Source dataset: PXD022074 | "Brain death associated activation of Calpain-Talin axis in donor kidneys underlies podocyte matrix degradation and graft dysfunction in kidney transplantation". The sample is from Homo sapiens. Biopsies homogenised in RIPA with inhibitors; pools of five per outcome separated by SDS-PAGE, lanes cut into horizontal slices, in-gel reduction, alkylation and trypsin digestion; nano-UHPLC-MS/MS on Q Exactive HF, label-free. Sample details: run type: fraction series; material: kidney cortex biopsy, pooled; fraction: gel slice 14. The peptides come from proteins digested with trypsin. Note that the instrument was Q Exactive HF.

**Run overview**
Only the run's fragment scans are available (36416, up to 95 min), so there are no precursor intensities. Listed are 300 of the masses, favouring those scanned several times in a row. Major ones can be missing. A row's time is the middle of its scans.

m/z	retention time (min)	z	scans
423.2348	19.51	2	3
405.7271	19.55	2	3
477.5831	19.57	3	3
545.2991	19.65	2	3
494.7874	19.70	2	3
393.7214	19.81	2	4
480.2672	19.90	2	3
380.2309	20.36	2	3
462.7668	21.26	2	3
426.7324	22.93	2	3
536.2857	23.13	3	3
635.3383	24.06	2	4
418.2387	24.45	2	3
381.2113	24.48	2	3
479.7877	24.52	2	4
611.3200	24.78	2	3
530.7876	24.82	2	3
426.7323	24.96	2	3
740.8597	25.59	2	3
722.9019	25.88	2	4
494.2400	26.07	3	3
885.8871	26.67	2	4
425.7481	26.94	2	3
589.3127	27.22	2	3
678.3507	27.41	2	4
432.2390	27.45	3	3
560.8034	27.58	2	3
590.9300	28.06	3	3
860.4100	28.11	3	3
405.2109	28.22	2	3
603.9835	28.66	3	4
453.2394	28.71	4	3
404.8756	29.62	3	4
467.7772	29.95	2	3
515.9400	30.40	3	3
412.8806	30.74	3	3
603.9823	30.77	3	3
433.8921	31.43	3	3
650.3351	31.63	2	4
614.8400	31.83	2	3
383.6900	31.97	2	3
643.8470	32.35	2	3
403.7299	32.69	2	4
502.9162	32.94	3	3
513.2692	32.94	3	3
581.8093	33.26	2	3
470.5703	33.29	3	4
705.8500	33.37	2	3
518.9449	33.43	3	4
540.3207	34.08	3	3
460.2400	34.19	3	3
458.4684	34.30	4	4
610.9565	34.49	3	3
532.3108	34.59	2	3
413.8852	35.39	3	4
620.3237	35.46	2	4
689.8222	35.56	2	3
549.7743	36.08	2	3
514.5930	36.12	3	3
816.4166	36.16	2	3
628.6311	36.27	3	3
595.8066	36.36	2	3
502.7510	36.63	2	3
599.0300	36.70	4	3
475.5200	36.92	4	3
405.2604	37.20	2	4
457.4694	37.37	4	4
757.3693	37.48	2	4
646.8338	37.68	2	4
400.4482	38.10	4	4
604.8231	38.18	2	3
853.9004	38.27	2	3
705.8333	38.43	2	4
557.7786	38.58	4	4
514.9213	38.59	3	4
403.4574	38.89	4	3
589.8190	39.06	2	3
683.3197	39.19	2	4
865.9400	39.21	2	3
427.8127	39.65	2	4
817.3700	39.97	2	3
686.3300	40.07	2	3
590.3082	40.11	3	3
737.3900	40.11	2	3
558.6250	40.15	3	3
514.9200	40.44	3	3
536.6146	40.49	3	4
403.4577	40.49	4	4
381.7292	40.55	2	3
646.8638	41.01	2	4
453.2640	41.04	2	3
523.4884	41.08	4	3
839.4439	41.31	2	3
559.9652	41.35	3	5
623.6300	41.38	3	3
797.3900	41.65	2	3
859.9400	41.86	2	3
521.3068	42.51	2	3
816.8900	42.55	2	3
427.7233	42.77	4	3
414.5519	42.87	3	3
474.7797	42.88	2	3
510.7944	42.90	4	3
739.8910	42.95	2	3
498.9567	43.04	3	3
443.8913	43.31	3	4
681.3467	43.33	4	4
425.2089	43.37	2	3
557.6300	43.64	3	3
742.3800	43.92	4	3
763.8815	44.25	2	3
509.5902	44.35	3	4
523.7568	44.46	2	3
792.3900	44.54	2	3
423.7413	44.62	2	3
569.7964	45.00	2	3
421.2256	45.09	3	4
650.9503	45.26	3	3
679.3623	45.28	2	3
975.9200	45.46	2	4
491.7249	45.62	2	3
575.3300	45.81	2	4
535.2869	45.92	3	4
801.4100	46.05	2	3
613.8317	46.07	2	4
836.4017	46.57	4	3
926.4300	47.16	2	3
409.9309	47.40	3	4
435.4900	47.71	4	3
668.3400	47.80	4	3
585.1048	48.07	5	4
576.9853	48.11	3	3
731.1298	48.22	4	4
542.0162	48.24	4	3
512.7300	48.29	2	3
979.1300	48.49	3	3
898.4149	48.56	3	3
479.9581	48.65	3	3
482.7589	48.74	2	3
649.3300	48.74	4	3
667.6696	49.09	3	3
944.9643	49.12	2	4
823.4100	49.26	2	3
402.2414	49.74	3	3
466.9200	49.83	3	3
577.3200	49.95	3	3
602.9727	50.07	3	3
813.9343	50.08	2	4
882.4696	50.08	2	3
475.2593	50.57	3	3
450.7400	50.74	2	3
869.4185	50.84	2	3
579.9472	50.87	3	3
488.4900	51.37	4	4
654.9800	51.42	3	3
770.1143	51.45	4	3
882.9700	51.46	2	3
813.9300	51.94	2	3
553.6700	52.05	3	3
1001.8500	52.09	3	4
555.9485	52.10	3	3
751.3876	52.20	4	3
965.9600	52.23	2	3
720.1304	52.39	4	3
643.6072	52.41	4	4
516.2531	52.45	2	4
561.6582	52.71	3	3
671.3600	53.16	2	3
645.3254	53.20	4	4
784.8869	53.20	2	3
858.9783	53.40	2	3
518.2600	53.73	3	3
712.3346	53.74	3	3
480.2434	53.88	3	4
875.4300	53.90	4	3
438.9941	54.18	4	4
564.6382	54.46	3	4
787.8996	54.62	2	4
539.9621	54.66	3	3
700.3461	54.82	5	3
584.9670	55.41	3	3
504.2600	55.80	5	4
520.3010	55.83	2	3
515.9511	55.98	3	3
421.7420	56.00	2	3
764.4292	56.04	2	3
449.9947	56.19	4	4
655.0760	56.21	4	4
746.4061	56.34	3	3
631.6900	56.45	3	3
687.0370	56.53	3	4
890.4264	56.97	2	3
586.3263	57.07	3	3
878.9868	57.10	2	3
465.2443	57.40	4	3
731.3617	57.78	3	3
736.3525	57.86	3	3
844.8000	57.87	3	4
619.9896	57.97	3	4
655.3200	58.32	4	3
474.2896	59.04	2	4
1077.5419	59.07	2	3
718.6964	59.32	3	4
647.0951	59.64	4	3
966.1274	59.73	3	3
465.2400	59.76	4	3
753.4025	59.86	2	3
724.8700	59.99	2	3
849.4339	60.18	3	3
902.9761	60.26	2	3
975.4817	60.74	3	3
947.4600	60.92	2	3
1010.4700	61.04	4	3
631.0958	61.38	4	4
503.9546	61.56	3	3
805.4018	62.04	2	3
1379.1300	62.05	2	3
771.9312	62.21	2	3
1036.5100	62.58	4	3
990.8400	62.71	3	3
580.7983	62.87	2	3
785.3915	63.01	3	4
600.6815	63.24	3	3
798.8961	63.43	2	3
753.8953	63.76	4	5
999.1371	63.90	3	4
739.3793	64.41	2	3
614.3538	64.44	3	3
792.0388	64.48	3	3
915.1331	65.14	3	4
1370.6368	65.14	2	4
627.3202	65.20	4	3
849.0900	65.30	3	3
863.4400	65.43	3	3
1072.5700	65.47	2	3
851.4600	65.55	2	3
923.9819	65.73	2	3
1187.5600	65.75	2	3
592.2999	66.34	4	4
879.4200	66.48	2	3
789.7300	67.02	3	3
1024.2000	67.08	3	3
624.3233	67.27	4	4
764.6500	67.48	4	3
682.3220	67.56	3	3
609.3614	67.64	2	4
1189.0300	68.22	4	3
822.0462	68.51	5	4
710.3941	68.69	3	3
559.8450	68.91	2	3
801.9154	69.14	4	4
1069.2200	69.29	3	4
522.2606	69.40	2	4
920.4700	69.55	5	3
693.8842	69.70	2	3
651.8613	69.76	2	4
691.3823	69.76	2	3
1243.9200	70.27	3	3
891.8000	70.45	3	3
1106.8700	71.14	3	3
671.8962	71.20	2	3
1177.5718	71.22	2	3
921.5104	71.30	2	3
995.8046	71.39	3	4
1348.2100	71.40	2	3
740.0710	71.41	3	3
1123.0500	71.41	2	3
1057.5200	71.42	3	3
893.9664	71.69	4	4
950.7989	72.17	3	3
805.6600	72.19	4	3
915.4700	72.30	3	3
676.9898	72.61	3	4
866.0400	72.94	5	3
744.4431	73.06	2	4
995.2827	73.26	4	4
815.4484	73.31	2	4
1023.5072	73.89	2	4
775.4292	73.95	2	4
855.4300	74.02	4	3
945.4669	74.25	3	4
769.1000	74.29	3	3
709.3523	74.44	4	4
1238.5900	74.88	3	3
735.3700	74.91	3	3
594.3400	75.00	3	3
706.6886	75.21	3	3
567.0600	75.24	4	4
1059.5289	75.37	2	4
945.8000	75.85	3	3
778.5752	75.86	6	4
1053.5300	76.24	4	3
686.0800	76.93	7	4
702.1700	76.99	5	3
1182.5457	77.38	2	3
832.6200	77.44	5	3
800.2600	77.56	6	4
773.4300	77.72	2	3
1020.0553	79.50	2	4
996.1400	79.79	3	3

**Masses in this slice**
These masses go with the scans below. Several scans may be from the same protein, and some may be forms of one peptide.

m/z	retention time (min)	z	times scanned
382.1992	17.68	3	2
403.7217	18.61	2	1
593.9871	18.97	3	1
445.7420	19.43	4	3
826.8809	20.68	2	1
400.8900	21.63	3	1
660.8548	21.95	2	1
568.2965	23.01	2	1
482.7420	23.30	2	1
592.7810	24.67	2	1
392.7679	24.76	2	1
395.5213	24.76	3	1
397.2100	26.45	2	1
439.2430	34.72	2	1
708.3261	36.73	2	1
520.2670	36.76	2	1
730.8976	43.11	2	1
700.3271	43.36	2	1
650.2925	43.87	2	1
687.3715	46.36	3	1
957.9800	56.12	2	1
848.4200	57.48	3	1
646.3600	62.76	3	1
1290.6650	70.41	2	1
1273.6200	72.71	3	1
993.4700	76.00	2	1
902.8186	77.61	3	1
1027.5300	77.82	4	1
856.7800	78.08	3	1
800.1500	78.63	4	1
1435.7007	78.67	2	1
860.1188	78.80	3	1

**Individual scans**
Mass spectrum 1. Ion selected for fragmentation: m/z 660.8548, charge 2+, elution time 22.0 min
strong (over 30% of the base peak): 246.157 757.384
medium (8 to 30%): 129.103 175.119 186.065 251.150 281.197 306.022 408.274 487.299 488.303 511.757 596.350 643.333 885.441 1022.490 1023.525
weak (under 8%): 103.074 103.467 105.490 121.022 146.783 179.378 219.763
Top hit: GKLHQPEEVQR (prob. 90%)
Source protein: Nucleoside diphosphate phosphatase ENTPD5 (ENTPD5, O75356)
Matched peaks: {"y_1": 175.119, "y_6": 757.384, "y_7": 885.441, "y_8": 1022.490, "y_8^2": 511.757, "b_3-18": 281.197, "LH internal": 251.150}

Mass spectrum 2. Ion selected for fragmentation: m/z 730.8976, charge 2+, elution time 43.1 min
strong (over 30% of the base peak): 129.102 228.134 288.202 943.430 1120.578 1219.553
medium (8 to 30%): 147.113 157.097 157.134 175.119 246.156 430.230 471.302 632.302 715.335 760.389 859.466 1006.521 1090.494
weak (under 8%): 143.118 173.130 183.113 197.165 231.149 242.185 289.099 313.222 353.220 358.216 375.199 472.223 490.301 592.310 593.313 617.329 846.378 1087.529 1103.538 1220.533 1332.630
Top hit: GVAINFVKNDDIR (prob. 99%)
Source protein: Eukaryotic initiation factor 4A-III (EIF4A3, P38919)
Matched peaks: {"y_1": 175.119, "y_2": 288.202, "y_5": 632.302, "y_6": 760.389, "y_7": 859.466, "y_7^2": 430.230, "y_8": 1006.521, "y_9": 1120.578, "y_10^2": 617.329, "b_2": 157.097, "b_3": 228.134, "y_9-17": 1103.538, "a_2": 129.102}
Further peaks fit a co-eluting peptide: KIEFPMPNEEAR, charge 2, m/z 730.86; its peaks: b_2 242.185, y_2 246.156, y_3 375.199, y_6 715.335, y_7 846.378, y_8 943.430, y_9 1090.494, y_11 1332.630

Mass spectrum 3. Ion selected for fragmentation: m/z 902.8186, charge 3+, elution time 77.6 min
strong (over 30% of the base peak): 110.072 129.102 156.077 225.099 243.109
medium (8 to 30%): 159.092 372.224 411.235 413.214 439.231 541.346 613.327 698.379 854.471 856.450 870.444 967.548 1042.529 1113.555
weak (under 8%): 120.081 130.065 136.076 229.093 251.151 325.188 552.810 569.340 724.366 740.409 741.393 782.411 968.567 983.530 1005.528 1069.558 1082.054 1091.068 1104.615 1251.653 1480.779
Top hit: KVNNIETGWALGATFHLLQSLGISH (prob. 99%)
Source protein: Nucleoside diphosphate phosphatase ENTPD5 (ENTPD5, O75356)
Matched peaks: {"y_1": 156.077, "y_2": 243.109, "y_4": 413.214, "y_6": 613.327, "y_7": 741.393, "y_8": 854.471, "y_9": 967.548, "y_10": 1104.615, "y_10^2": 552.810, "y_14": 1480.779, "y_20^2": 1069.558, "b_5": 569.340, "b_6": 698.379, "b_8": 856.450, "b_9": 1042.529, "b_10": 1113.555, "b_16^2": 870.444, "b_18^2": 983.530, "b_20^2": 1091.068, "y_2-18": 225.099, "y_7-17": 724.366, "b_3-17": 325.188, "b_4-17": 439.231, "b_7-17": 782.411, "b_20-18^2": 1082.054, "a_5": 541.346, "NN internal": 229.093, "HL internal": 251.151, "imm(H)": 110.072, "imm(F)": 120.081, "imm(W)": 159.092}

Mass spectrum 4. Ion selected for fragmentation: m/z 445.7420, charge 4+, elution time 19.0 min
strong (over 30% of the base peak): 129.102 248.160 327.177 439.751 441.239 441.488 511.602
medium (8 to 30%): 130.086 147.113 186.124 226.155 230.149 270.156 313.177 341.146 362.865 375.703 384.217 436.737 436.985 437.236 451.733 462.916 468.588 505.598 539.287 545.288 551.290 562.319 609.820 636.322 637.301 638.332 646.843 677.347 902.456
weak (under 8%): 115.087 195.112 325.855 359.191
Top hit: RRPENPKPQDGKETK (prob. 99%)
Source protein: Y-box-binding protein 1 (YBX1, P67809)
Matched peaks: {"y_1": 147.113, "y_2": 248.160, "y_5": 562.319, "y_6": 677.347, "y_8": 902.456, "y_8^2": 451.733, "b_4^2": 270.156, "b_5^2": 327.177, "b_6^2": 375.703, "b_7^2": 439.751, "b_8^3": 325.855, "b_10^2": 609.820, "b_11^2": 638.332, "b_12^3": 468.588, "b_13^3": 511.602, "b_14^3": 545.288, "y_1-18": 129.102, "y_1-17": 130.086, "y_2-18": 230.149, "y_3-18": 359.191, "b_5-17": 636.322, "parent-18^4": 441.239, "parent-17^4": 441.488, "GK internal": 186.124, "PK internal": 226.155, "PEN internal": 341.146}

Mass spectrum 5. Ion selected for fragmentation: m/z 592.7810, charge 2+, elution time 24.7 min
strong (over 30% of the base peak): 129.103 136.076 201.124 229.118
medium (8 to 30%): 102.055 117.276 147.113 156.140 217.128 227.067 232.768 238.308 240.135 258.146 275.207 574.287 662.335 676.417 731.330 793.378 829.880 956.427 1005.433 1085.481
Top hit: VEYMEEEKK (prob. 99%)
Source protein: Phenylalanine-4-hydroxylase (PAH, P00439)
Matched peaks: {"y_1": 147.113, "y_2": 275.207, "y_5": 662.335, "y_6": 793.378, "y_8": 1085.481, "b_2": 229.118, "y_1-18": 129.103, "y_4-18^2": 258.146, "a_2": 201.124, "imm(E)": 102.055, "imm(Y)": 136.076}

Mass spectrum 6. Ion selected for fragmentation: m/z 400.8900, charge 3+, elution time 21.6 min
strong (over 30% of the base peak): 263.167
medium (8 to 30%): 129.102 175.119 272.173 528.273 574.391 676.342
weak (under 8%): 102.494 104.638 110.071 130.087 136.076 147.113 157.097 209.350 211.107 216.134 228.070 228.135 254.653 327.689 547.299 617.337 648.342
Top hit: KFRDEPRPR (prob. 98%)
Source protein: Probable proline--tRNA ligase, mitochondrial (PARS2, Q7L3T8)
Matched peaks: {"y_1": 175.119, "y_2": 272.173, "y_4^2": 263.167, "y_5^2": 327.689, "b_4": 547.299, "b_5": 676.342, "y_4-17^2": 254.653, "y_8-17^2": 528.273, "a_5": 648.342}

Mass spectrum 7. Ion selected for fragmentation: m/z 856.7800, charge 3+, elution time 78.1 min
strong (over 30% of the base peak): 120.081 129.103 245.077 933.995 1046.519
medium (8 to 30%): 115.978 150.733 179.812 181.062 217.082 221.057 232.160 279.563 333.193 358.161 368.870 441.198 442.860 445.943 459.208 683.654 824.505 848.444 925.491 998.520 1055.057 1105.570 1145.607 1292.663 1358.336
Top hit: DELTLEGIKQ(+0.98)FFVAVEREEWK picked at isotope +1 (prob. 90%)
Source protein: Eukaryotic initiation factor 4A-III (EIF4A3, P38919)
Matched peaks: {"y_2": 333.193, "y_8": 1046.519, "y_9": 1145.607, "y_10": 1292.663, "y_15^2": 933.995, "y_16^2": 998.520, "y_17^2": 1055.057, "y_18^2": 1105.570, "b_2": 245.077, "b_3": 358.161, "b_4": 459.208, "y_1-18": 129.103, "y_15-17^2": 925.491, "b_4-18": 441.198, "a_2": 217.082, "imm(F)": 120.081}

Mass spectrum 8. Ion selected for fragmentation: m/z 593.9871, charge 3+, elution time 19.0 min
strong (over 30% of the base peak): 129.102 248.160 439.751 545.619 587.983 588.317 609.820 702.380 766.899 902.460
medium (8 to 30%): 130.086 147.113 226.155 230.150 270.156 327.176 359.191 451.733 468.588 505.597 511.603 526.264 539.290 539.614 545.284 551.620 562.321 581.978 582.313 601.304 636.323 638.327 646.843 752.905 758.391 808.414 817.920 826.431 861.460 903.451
The same neutral mass as scan 4, in a different charge state and at about the same time. The peaks in common include that scan's b_7^2, b_10^2, b_11^2, y_1, y_2, y_5, y_8 and y_8^2.
Top hit: RRPENPKPQDGKETK (prob. 99%)
Source protein: Y-box-binding protein 1 (YBX1, P67809)
Matched peaks: {"y_1": 147.113, "y_2": 248.160, "y_5": 562.321, "y_8": 902.460, "y_8^2": 451.733, "b_4^2": 270.156, "b_5^2": 327.176, "b_7^2": 439.751, "b_10^2": 609.820, "b_11^2": 638.327, "b_12^2": 702.380, "b_13^2": 766.899, "y_1-18": 129.102, "y_1-17": 130.086, "y_2-18": 230.150, "y_3-18": 359.191, "b_5-17": 636.323, "b_10-17^2": 601.304, "b_13-17^2": 758.391, "b_14-18^2": 808.414, "parent-18^3": 587.983, "parent-17^3": 588.317, "PK internal": 226.155, "PQDGK internal": 526.264}

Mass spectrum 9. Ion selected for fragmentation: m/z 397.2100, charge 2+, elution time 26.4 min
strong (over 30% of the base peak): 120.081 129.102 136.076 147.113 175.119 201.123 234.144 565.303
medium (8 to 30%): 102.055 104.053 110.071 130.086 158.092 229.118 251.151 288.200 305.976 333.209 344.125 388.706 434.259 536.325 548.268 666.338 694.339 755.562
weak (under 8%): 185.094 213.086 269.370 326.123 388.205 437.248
Top hit: VEMTVSK (prob. 99%)
Source protein: Queuine tRNA-ribosyltransferase accessory subunit 2 (QTRT2, Q9H974)
Matched peaks: {"y_1": 147.113, "y_2": 234.144, "y_3": 333.209, "y_4": 434.259, "y_5": 565.303, "y_6": 694.339, "b_2": 229.118, "y_1-18": 129.102, "y_1-17": 130.086, "y_5-17": 548.268, "a_2": 201.123, "parent-18^2": 388.205, "imm(E)": 102.055, "imm(M)": 104.053}

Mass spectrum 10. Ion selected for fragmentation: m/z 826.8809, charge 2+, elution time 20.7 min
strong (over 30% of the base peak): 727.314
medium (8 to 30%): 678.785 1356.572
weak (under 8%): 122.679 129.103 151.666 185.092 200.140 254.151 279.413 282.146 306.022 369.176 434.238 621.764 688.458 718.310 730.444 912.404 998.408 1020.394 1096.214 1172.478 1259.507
Top hit: AKPPSSSSTC(+57.02)TDSATR (prob. 90%)
Source protein: Dysbindin (DTNBP1, Q96EV8)
Matched peaks: {"y_4": 434.238, "y_9": 998.408, "y_11": 1172.478, "y_12": 1259.507, "y_13": 1356.572, "y_13^2": 678.785, "y_14^2": 727.314, "b_2": 200.140, "y_14-18^2": 718.310, "PS internal": 185.092, "PPS internal": 282.146, "PPSS internal": 369.176}

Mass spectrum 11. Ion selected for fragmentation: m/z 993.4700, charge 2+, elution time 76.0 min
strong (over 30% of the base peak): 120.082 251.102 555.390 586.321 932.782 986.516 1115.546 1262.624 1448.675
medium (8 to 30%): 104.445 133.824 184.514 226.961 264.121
Top hit: SYLSSWFEDVVC(+57.02)PIQR (prob. 90%)
Source protein: Protein Njmu-R1 (C17orf75, Q9HAS0)
Matched peaks: {"y_8": 986.516, "y_9": 1115.546, "y_10": 1262.624, "y_11": 1448.675, "b_2": 251.102, "imm(F)": 120.082}

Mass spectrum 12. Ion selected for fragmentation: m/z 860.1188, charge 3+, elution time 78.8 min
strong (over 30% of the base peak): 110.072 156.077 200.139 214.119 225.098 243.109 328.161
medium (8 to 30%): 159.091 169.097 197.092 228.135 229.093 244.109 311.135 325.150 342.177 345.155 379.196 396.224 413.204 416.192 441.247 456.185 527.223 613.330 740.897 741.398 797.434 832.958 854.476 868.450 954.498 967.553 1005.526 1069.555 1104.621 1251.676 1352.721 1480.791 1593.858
Compared with scan 3, the neutral mass is about 128.10 Da lighter. Recurring here: scan 3's y_2, y_6, y_7, y_8, y_9, y_10, y_14 and y_20^2. Shifted by that mass: that scan's b_5 to 441.247 (b_4 here).
Top hit: VNNIETGWALGATFHLLQSLGISH (prob. 99%)
Source protein: Nucleoside diphosphate phosphatase ENTPD5 (ENTPD5, O75356)
Matched peaks: {"y_1": 156.077, "y_2": 243.109, "y_6": 613.330, "y_7": 741.398, "y_8": 854.476, "y_9": 967.553, "y_10": 1104.621, "y_11": 1251.676, "y_12": 1352.721, "y_14": 1480.791, "y_14^2": 740.897, "y_15": 1593.858, "y_15^2": 797.434, "y_16^2": 832.958, "y_18^2": 954.498, "y_20^2": 1069.555, "b_2": 214.119, "b_3": 328.161, "b_4": 441.247, "y_2-18": 225.098, "b_2-17": 197.092, "b_3-17": 311.135, "NI-28 internal": 200.139, "NI internal": 228.135, "NN internal": 229.093, "GW internal": 244.109, "NNI internal": 342.177, "TGW internal": 345.155, "TGWA internal": 416.192, "imm(H)": 110.072, "imm(W)": 159.091}

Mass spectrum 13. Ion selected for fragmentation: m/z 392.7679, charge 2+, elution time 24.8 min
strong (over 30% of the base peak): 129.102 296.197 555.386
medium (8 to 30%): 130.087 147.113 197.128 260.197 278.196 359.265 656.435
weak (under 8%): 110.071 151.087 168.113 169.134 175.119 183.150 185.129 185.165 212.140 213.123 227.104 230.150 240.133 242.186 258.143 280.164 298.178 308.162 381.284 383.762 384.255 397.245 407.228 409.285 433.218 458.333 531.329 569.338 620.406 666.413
Top hit: KTPVVLK (prob. 99%)
Source protein: Nucleoside diphosphate phosphatase ENTPD5 (ENTPD5, O75356)
Matched peaks: {"y_1": 147.113, "y_2": 260.197, "y_3": 359.265, "y_4": 458.333, "y_5": 555.386, "y_5^2": 278.196, "y_6": 656.435, "b_2": 230.150, "y_1-18": 129.102, "y_1-17": 130.087, "y_2-18": 242.186, "b_2-18": 212.140, "b_2-17": 213.123, "parent-18^2": 383.762, "parent-17^2": 384.255, "TPV-18 internal": 280.164, "PVV internal": 296.197, "TPV internal": 298.178, "TPVV internal": 397.245}

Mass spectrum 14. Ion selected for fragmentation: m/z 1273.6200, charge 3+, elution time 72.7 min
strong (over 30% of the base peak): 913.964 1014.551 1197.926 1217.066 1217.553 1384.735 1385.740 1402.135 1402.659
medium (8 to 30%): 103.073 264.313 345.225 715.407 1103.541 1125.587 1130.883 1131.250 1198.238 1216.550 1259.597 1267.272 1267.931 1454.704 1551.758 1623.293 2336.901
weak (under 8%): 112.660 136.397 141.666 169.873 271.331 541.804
Top hit: unassigned

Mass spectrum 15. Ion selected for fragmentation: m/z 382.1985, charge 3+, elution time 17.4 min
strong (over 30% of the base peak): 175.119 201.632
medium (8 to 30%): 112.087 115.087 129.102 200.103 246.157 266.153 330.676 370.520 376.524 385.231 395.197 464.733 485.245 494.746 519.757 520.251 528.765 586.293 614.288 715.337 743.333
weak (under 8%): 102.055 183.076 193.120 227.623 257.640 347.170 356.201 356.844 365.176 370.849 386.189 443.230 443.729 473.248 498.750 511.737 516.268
Top hit: AQREEEARR (prob. 90%)
Matched peaks: {"y_1": 175.119, "y_3^2": 201.632, "y_4^2": 266.153, "y_5^2": 330.676, "y_6^2": 395.197, "y_7^2": 473.248, "b_2": 200.103, "b_3": 356.201, "b_4": 485.245, "b_5": 614.288, "b_6": 743.333, "y_3-17": 385.231, "y_3-17^2": 193.120, "y_4-17^2": 257.640, "y_6-18^2": 386.189, "y_7-17^2": 464.733, "y_8-17^2": 528.765, "b_2-17": 183.076, "a_5": 586.293, "a_6": 715.337, "parent-17^3": 376.524, "imm(E)": 102.055, "imm(R-17)": 112.087}

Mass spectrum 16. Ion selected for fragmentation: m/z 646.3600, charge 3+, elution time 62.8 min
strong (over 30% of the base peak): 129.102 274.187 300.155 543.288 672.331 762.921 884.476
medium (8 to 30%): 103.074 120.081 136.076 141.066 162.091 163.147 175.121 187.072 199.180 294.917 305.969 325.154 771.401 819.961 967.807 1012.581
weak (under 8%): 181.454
Top hit: ADLLEAQALKLVEGPDVR (prob. 99%)
Source protein: Malonyl-CoA decarboxylase, mitochondrial (MLYCD, O95822)
Matched peaks: {"y_1": 175.121, "y_2": 274.187, "y_5": 543.288, "y_6": 672.331, "y_7": 771.401, "y_8": 884.476, "y_9": 1012.581, "y_14^2": 762.921, "b_2": 187.072, "b_3": 300.155}

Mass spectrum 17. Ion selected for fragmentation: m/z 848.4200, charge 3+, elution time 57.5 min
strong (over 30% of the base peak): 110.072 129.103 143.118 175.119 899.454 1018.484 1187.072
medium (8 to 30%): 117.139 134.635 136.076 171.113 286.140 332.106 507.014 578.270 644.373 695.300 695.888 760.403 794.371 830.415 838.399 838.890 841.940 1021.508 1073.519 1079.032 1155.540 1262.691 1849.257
Top hit: AVDTDMIDYEKGGILKVEDFER (prob. 99%)
Source protein: Nucleoside diphosphate phosphatase ENTPD5 (ENTPD5, O75356)
Matched peaks: {"y_1": 175.119, "y_5": 695.300, "y_6": 794.371, "y_11": 1262.691, "y_12^2": 695.888, "y_13^2": 760.403, "y_14^2": 841.940, "y_15^2": 899.454, "y_17^2": 1021.508, "y_18^2": 1079.032, "y_20^2": 1187.072, "b_2": 171.113, "b_3": 286.140, "a_2": 143.118, "DTD internal": 332.106, "imm(Y)": 136.076}

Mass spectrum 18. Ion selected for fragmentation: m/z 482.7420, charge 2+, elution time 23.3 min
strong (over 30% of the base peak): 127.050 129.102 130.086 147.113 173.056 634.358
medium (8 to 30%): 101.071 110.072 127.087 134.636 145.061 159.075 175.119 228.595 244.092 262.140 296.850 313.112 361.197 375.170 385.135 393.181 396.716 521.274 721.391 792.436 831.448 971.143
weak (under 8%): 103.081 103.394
Top hit: GDASLKMDK (prob. 99%)
Source protein: Leukocyte surface antigen CD47 (CD47, Q08722)
Matched peaks: {"y_1": 147.113, "y_2": 262.140, "y_3": 393.181, "y_4": 521.274, "y_5": 634.358, "y_6": 721.391, "y_6^2": 361.197, "y_7^2": 396.716, "b_2": 173.056, "b_3": 244.092, "y_1-18": 129.102, "y_1-17": 130.086, "y_3-18": 375.170, "b_4-18": 313.112, "a_2": 145.061, "AS internal": 159.075}

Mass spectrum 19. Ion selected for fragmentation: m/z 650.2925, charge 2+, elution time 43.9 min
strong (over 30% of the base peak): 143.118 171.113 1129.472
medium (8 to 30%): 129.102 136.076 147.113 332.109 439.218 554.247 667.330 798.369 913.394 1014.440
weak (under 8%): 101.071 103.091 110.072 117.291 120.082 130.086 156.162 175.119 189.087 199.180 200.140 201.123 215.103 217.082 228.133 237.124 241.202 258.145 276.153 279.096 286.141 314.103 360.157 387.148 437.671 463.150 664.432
Top hit: AVDTDMIDYEK (prob. 99%)
Source protein: Nucleoside diphosphate phosphatase ENTPD5 (ENTPD5, O75356)
Matched peaks: {"y_1": 147.113, "y_2": 276.153, "y_3": 439.218, "y_4": 554.247, "y_5": 667.330, "y_6": 798.369, "y_7": 913.394, "y_8": 1014.440, "y_9": 1129.472, "b_2": 171.113, "b_3": 286.141, "y_1-18": 129.102, "y_1-17": 130.086, "a_2": 143.118, "a_3": 258.145, "DT-28 internal": 189.087, "VD internal": 215.103, "DT internal": 217.082, "DY internal": 279.096, "DTD internal": 332.109, "DMI internal": 360.157, "DTDM internal": 463.150, "imm(Y)": 136.076}

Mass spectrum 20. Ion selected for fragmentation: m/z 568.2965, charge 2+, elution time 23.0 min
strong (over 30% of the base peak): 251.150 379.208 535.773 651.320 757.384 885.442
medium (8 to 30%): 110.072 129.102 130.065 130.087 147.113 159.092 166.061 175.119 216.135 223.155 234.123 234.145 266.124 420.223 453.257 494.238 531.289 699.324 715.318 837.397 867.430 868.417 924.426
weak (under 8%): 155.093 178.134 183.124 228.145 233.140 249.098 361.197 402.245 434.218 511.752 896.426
Against scan 1, the neutral mass is about 185.12 Da lighter. The peaks in common include scan 1's y_1, y_6, y_7 and y_8^2.
Top hit: LHQPEEVQR (prob. 99%)
Source protein: Nucleoside diphosphate phosphatase ENTPD5 (ENTPD5, O75356)
Matched peaks: {"y_1": 175.119, "y_3": 402.245, "y_4": 531.289, "y_6": 757.384, "y_7": 885.442, "y_8^2": 511.752, "b_2": 251.150, "b_3": 379.208, "y_7-18": 867.430, "y_7-17": 868.417, "y_7-18^2": 434.218, "b_2-18": 233.140, "b_3-18": 361.197, "a_2": 223.155, "HQ internal": 266.124, "imm(H)": 110.072}

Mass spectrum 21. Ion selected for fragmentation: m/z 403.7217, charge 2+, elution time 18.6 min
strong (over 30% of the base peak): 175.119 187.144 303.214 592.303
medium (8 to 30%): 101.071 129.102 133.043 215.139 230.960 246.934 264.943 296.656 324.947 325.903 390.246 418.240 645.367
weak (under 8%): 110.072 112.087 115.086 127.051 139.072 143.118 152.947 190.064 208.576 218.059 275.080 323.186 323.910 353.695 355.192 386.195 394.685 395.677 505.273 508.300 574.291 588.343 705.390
Top hit: TLSDKSR (prob. 99%)
Source protein: Dysbindin (DTNBP1, Q96EV8)
Matched peaks: {"y_1": 175.119, "y_3": 390.246, "y_4": 505.273, "y_5": 592.303, "y_5^2": 296.656, "y_6": 705.390, "b_2": 215.139, "y_5-18": 574.291, "a_2": 187.144, "imm(R-17)": 112.087}

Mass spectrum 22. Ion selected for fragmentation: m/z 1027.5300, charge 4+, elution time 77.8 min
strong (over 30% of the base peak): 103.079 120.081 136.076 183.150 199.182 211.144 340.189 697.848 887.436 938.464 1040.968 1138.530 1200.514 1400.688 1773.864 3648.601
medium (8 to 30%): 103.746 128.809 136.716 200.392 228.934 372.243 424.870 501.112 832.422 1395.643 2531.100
Top hit: LLPLELEKTAIQNYTVTEFQPLYYVAESFNDAKEK picked at isotope +2 (prob. 30%); LLPLELEKTAIQN(+0.98)YTVTEFQPLYYVAESFNDAKEK picked at isotope +1 (prob. 20%); LLPLELEKTAIQ(+0.98)NYTVTEFQPLYYVAESFNDAKEK picked at isotope +1 (prob. 5%); none of these (prob. 45%)
Source protein: Phenylalanine-4-hydroxylase (PAH, P00439), if the peptide is right
Matched peaks (first sequence): {"y_8": 938.464, "y_10": 1138.530, "y_12": 1400.688, "y_15": 1773.864, "y_15^2": 887.436, "a_2": 199.182, "LP-28 internal": 183.150, "LP internal": 211.144, "PLE internal": 340.189, "imm(F)": 120.081, "imm(Y)": 136.076}

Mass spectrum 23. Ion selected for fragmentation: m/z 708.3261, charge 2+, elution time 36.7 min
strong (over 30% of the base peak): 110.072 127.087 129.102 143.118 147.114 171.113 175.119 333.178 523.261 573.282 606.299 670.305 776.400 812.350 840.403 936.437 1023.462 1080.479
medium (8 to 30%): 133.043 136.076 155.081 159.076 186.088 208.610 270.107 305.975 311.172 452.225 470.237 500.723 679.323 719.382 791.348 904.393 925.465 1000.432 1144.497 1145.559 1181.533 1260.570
Top hit: GITGSC(+57.02)GLM(+15.99)ANYR (prob. 99%)
Source protein: Malonyl-CoA decarboxylase, mitochondrial (MLYCD, O95822)
Matched peaks: {"y_1": 175.119, "y_3": 452.225, "y_4": 523.261, "y_5": 670.305, "y_7": 840.403, "y_8": 1000.432, "y_8^2": 500.723, "y_10": 1144.497, "b_2": 171.113, "y_5-64": 606.299, "y_6-64": 719.382, "y_8-64": 936.437, "y_11-64": 1181.533, "b_4-18": 311.172, "a_2": 143.118, "imm(C(cam))": 133.043, "imm(Y)": 136.076}

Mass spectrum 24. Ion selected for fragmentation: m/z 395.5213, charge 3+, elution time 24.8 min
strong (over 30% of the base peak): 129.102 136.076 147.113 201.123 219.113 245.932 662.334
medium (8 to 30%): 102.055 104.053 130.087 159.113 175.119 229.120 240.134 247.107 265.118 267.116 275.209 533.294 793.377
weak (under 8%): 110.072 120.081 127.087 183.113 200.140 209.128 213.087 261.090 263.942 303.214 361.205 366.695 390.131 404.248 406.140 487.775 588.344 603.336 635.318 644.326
Same neutral mass as scan 5, at another charge and at about the same time. The peaks in common include that scan's b_2, y_1, y_2, y_5 and y_6.
Top hit: VEYMEEEKK (prob. 99%)
Source protein: Phenylalanine-4-hydroxylase (PAH, P00439)
Matched peaks: {"y_1": 147.113, "y_2": 275.209, "y_3": 404.248, "y_4": 533.294, "y_5": 662.334, "y_6": 793.377, "b_2": 229.120, "y_1-18": 129.102, "y_1-17": 130.087, "y_5-18": 644.326, "a_2": 201.123, "ME internal": 261.090, "MEE internal": 390.131, "imm(E)": 102.055, "imm(M)": 104.053, "imm(Y)": 136.076}

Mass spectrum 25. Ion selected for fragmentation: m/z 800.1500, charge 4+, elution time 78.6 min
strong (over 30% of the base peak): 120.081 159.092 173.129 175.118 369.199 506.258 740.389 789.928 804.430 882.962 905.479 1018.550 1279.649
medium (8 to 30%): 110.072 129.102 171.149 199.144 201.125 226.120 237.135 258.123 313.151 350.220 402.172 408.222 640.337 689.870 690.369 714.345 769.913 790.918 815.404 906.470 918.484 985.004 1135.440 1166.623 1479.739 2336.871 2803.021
Top hit: GSVSIMDGSDEGILAWVTVNFLTGQLHGHR picked at isotope +1 (prob. 90%)
Source protein: Nucleoside diphosphate phosphatase ENTPD5 (ENTPD5, O75356)
Matched peaks: {"y_1": 175.118, "y_3": 369.199, "y_4": 506.258, "y_7": 804.430, "y_8": 905.479, "y_9": 1018.550, "y_11": 1279.649, "y_11^2": 640.337, "y_12^2": 689.870, "y_13^2": 740.389, "y_14^2": 789.928, "y_15^2": 882.962, "y_16^2": 918.484, "b_12": 1135.440, "b_3-18": 226.120, "b_4-18": 313.151, "SI-28 internal": 173.129, "SI internal": 201.125, "AW internal": 258.123, "imm(H)": 110.072, "imm(F)": 120.081, "imm(W)": 159.092, "y_12^2 isotope": 690.369}

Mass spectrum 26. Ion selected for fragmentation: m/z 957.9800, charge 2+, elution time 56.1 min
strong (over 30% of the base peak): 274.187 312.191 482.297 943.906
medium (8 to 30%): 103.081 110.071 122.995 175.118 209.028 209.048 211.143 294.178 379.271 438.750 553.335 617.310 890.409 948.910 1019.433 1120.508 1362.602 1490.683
Top hit: (+26.02)-LATLGALETEGTDGHTFR (prob. 90%)
Source protein: Nucleoside diphosphate phosphatase ENTPD5 (ENTPD5, O75356)
Matched peaks: {"y_1": 175.118, "y_5": 617.310, "y_8": 890.409, "y_10": 1120.508, "y_14": 1490.683, "b_2": 211.143, "b_3": 312.191, "b_5": 482.297, "b_6": 553.335, "b_3-18": 294.178, "imm(H)": 110.071}

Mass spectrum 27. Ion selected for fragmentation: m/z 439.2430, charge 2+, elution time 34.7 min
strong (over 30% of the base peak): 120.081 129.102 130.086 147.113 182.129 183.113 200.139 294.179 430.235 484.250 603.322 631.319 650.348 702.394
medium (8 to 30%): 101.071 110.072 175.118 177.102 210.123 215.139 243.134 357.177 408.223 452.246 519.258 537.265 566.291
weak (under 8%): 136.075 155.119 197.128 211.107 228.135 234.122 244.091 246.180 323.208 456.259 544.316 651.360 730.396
Top hit: QVLENFK (prob. 99%)
Source protein: Protein Njmu-R1 (C17orf75, Q9HAS0)
Matched peaks: {"y_1": 147.113, "y_2": 294.179, "y_3": 408.223, "y_4": 537.265, "y_5": 650.348, "b_2": 228.135, "y_1-18": 129.102, "y_1-17": 130.086, "y_4-18": 519.258, "b_2-18": 210.123, "b_2-17": 211.107, "b_3-18": 323.208, "b_4-18": 452.246, "b_5-18": 566.291, "a_1": 101.071, "a_2": 200.139, "parent-18^2": 430.235, "LE-28 internal": 215.139, "LE internal": 243.134, "EN internal": 244.091, "LEN internal": 357.177, "imm(F)": 120.081}

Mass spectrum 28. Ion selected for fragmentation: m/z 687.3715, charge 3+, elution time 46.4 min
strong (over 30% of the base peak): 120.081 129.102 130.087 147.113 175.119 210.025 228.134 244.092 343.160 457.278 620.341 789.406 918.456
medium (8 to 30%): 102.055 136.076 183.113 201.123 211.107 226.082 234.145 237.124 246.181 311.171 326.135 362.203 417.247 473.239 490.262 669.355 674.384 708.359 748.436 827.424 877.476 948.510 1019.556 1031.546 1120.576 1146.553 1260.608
Top hit: ENLNKDLLTAAEKYPNVK (prob. 99%)
Source protein: Kynurenine 3-monooxygenase (KMO, O15229)
Matched peaks: {"y_1": 147.113, "y_2": 246.181, "y_4": 457.278, "y_5": 620.341, "y_6": 748.436, "y_7": 877.476, "y_8": 948.510, "y_9": 1019.556, "b_2": 244.092, "b_7": 827.424, "y_1-18": 129.102, "y_1-17": 130.087, "b_2-18": 226.082, "a_1": 102.055, "PNV internal": 311.171, "imm(Y)": 136.076}

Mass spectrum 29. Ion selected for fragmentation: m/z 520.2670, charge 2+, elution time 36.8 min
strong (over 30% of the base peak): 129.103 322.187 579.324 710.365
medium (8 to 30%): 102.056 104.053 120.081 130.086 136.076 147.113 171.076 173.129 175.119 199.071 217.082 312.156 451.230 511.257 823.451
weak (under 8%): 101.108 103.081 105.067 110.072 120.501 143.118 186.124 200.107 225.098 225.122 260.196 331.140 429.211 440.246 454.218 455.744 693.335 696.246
Top hit: ESIMKEFR (prob. 99%)
Source protein: Eukaryotic initiation factor 4A-III (EIF4A3, P38919)
Matched peaks: {"y_1": 175.119, "y_2": 322.187, "y_3": 451.230, "y_4": 579.324, "y_5": 710.365, "y_6": 823.451, "y_7^2": 455.744, "b_2": 217.082, "y_5-17": 693.335, "b_2-18": 199.071, "b_3-18": 312.156, "a_1": 102.056, "parent-18^2": 511.257, "imm(K)": 101.108, "imm(M)": 104.053, "imm(F)": 120.081}

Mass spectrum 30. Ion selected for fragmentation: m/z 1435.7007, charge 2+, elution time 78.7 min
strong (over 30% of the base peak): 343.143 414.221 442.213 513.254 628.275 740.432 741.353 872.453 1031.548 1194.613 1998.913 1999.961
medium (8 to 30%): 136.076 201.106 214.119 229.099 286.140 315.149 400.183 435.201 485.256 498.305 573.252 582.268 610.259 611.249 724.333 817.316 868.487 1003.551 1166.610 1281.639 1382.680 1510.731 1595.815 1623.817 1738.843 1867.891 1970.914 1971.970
Top hit: ILRDIEQYYSTQIDEMPMNVADLI (prob. 99%)
Source protein: Eukaryotic initiation factor 4A-III (EIF4A3, P38919)
Matched peaks: {"y_8": 872.453, "b_4": 498.305, "b_6": 740.432, "b_7": 868.487, "b_8": 1031.548, "b_9": 1194.613, "b_10": 1281.639, "b_11": 1382.680, "b_12": 1510.731, "b_13": 1623.817, "b_14": 1738.843, "b_15": 1867.891, "b_16": 1998.913, "a_8": 1003.551, "a_9": 1166.610, "VAD internal": 286.140, "PMN internal": 343.143, "NVAD internal": 400.183, "PMNV internal": 442.213, "PMNVAD internal": 628.275, "imm(Y)": 136.076}

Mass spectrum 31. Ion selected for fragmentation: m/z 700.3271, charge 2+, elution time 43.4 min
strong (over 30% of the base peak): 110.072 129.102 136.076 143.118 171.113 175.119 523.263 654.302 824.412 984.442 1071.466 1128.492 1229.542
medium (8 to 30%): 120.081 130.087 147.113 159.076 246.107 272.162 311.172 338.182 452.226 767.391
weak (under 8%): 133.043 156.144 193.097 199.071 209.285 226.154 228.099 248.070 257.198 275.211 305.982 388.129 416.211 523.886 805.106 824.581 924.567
Against scan 23, this peptide measures about 16.00 Da lighter. Shared peaks include scan 23's b_2, y_1, y_3 and y_4. Shifted by that mass: scan 23's y_5 to 654.302, y_7 to 824.412, y_8 to 984.442, y_10 to 1128.492.
Top hit: GITGSC(+57.02)GLMANYR (prob. 99%)
Source protein: Malonyl-CoA decarboxylase, mitochondrial (MLYCD, O95822)
Matched peaks: {"y_1": 175.119, "y_2": 338.182, "y_3": 452.226, "y_4": 523.263, "y_5": 654.302, "y_6": 767.391, "y_7": 824.412, "y_8": 984.442, "y_9": 1071.466, "y_10": 1128.492, "y_11": 1229.542, "b_2": 171.113, "b_3": 272.162, "b_5": 416.211, "b_4-18": 311.172, "a_2": 143.118, "TG internal": 159.076, "TGS-18 internal": 228.099, "TGS internal": 246.107, "SC(+57.02) internal": 248.070, "imm(C(cam))": 133.043, "imm(Y)": 136.076}

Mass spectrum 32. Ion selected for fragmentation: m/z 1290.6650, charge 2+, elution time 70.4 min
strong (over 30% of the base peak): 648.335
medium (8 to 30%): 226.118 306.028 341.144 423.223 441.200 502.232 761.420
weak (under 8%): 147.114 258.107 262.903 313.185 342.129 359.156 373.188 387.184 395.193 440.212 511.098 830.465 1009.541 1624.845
Top hit: QETVGTLDLGGASTQITFLPQFEK (prob. 90%)
Source protein: Nucleoside diphosphate phosphatase ENTPD5 (ENTPD5, O75356)
Matched peaks: {"y_1": 147.114, "y_3": 423.223, "y_5": 648.335, "y_6": 761.420, "y_8": 1009.541, "b_2": 258.107, "b_3": 359.156, "b_3-18": 341.144, "b_3-17": 342.129, "b_4-18": 440.212, "b_4-17": 441.200, "PQ internal": 226.118, "PQF internal": 373.188, "PQFE internal": 502.232}

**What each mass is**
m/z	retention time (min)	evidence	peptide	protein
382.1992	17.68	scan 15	AQREEEARR	-
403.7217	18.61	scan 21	TLSDKSR	DTNBP1
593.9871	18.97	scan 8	RRPENPKPQDGKETK	YBX1
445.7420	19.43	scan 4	RRPENPKPQDGKETK	YBX1
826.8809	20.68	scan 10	AKPPSSSSTC(+57.02)TDSATR	DTNBP1
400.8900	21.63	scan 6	KFRDEPRPR	PARS2
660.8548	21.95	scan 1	GKLHQPEEVQR	ENTPD5
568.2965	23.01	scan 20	LHQPEEVQR	ENTPD5
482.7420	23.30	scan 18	GDASLKMDK	CD47
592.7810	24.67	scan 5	VEYMEEEKK	PAH
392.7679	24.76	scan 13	KTPVVLK	ENTPD5
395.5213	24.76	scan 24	VEYMEEEKK	PAH
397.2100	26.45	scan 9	VEMTVSK	QTRT2
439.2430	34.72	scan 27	QVLENFK	C17orf75
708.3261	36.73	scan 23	GITGSC(+57.02)GLM(+15.99)ANYR	MLYCD
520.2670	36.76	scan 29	ESIMKEFR	EIF4A3
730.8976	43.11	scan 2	GVAINFVKNDDIR	EIF4A3
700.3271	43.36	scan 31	GITGSC(+57.02)GLMANYR	MLYCD
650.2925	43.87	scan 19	AVDTDMIDYEK	ENTPD5
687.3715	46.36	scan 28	ENLNKDLLTAAEKYPNVK	KMO
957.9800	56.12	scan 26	(+26.02)-LATLGALETEGTDGHTFR	ENTPD5
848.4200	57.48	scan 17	AVDTDMIDYEKGGILKVEDFER	ENTPD5
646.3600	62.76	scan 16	ADLLEAQALKLVEGPDVR	MLYCD
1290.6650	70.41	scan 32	QETVGTLDLGGASTQITFLPQFEK	ENTPD5
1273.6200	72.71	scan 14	unassigned	-
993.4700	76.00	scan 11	SYLSSWFEDVVC(+57.02)PIQR	C17orf75
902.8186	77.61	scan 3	KVNNIETGWALGATFHLLQSLGISH	ENTPD5
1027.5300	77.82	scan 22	LLPLELEKTAIQNYTVTEFQPLYYVAESFNDAKEK picked at isotope +2 (only a guess)	PAH, if the peptide is right
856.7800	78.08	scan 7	DELTLEGIKQ(+0.98)FFVAVEREEWK picked at isotope +1	EIF4A3
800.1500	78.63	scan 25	GSVSIMDGSDEGILAWVTVNFLTGQLHGHR picked at isotope +1	ENTPD5
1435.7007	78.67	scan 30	ILRDIEQYYSTQIDEMPMNVADLI	EIF4A3
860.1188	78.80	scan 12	VNNIETGWALGATFHLLQSLGISH	ENTPD5

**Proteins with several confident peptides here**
- Scans 1, 3, 12, 13, 17, 19, 20, 25, 26 and 32: 10 peptides of Nucleoside diphosphate phosphatase ENTPD5 (ENTPD5, O75356). These scans cover residues 122-128, 162-215, 252-269, 313-323, 336-357 and 404-428 of its 428 residues.
- Scans 2, 7, 29 and 30: 4 peptides of Eukaryotic initiation factor 4A-III (EIF4A3, P38919). These scans cover residues 244-264, 317-324 and 375-411 of its 411 residues.
- Scans 10 and 21: 2 peptides of Dysbindin (DTNBP1, Q96EV8). These scans cover residues 22-28 and 293-308 of its 351 residues.
- Scans 11 and 27: 2 peptides of Protein Njmu-R1 (C17orf75, Q9HAS0). These scans cover residues 193-208 and 317-323 of its 396 residues.
- Scans 16, 23 and 31: 2 peptides of Malonyl-CoA decarboxylase, mitochondrial (MLYCD, O95822). These scans cover residues 159-176 and 443-455 of its 493 residues.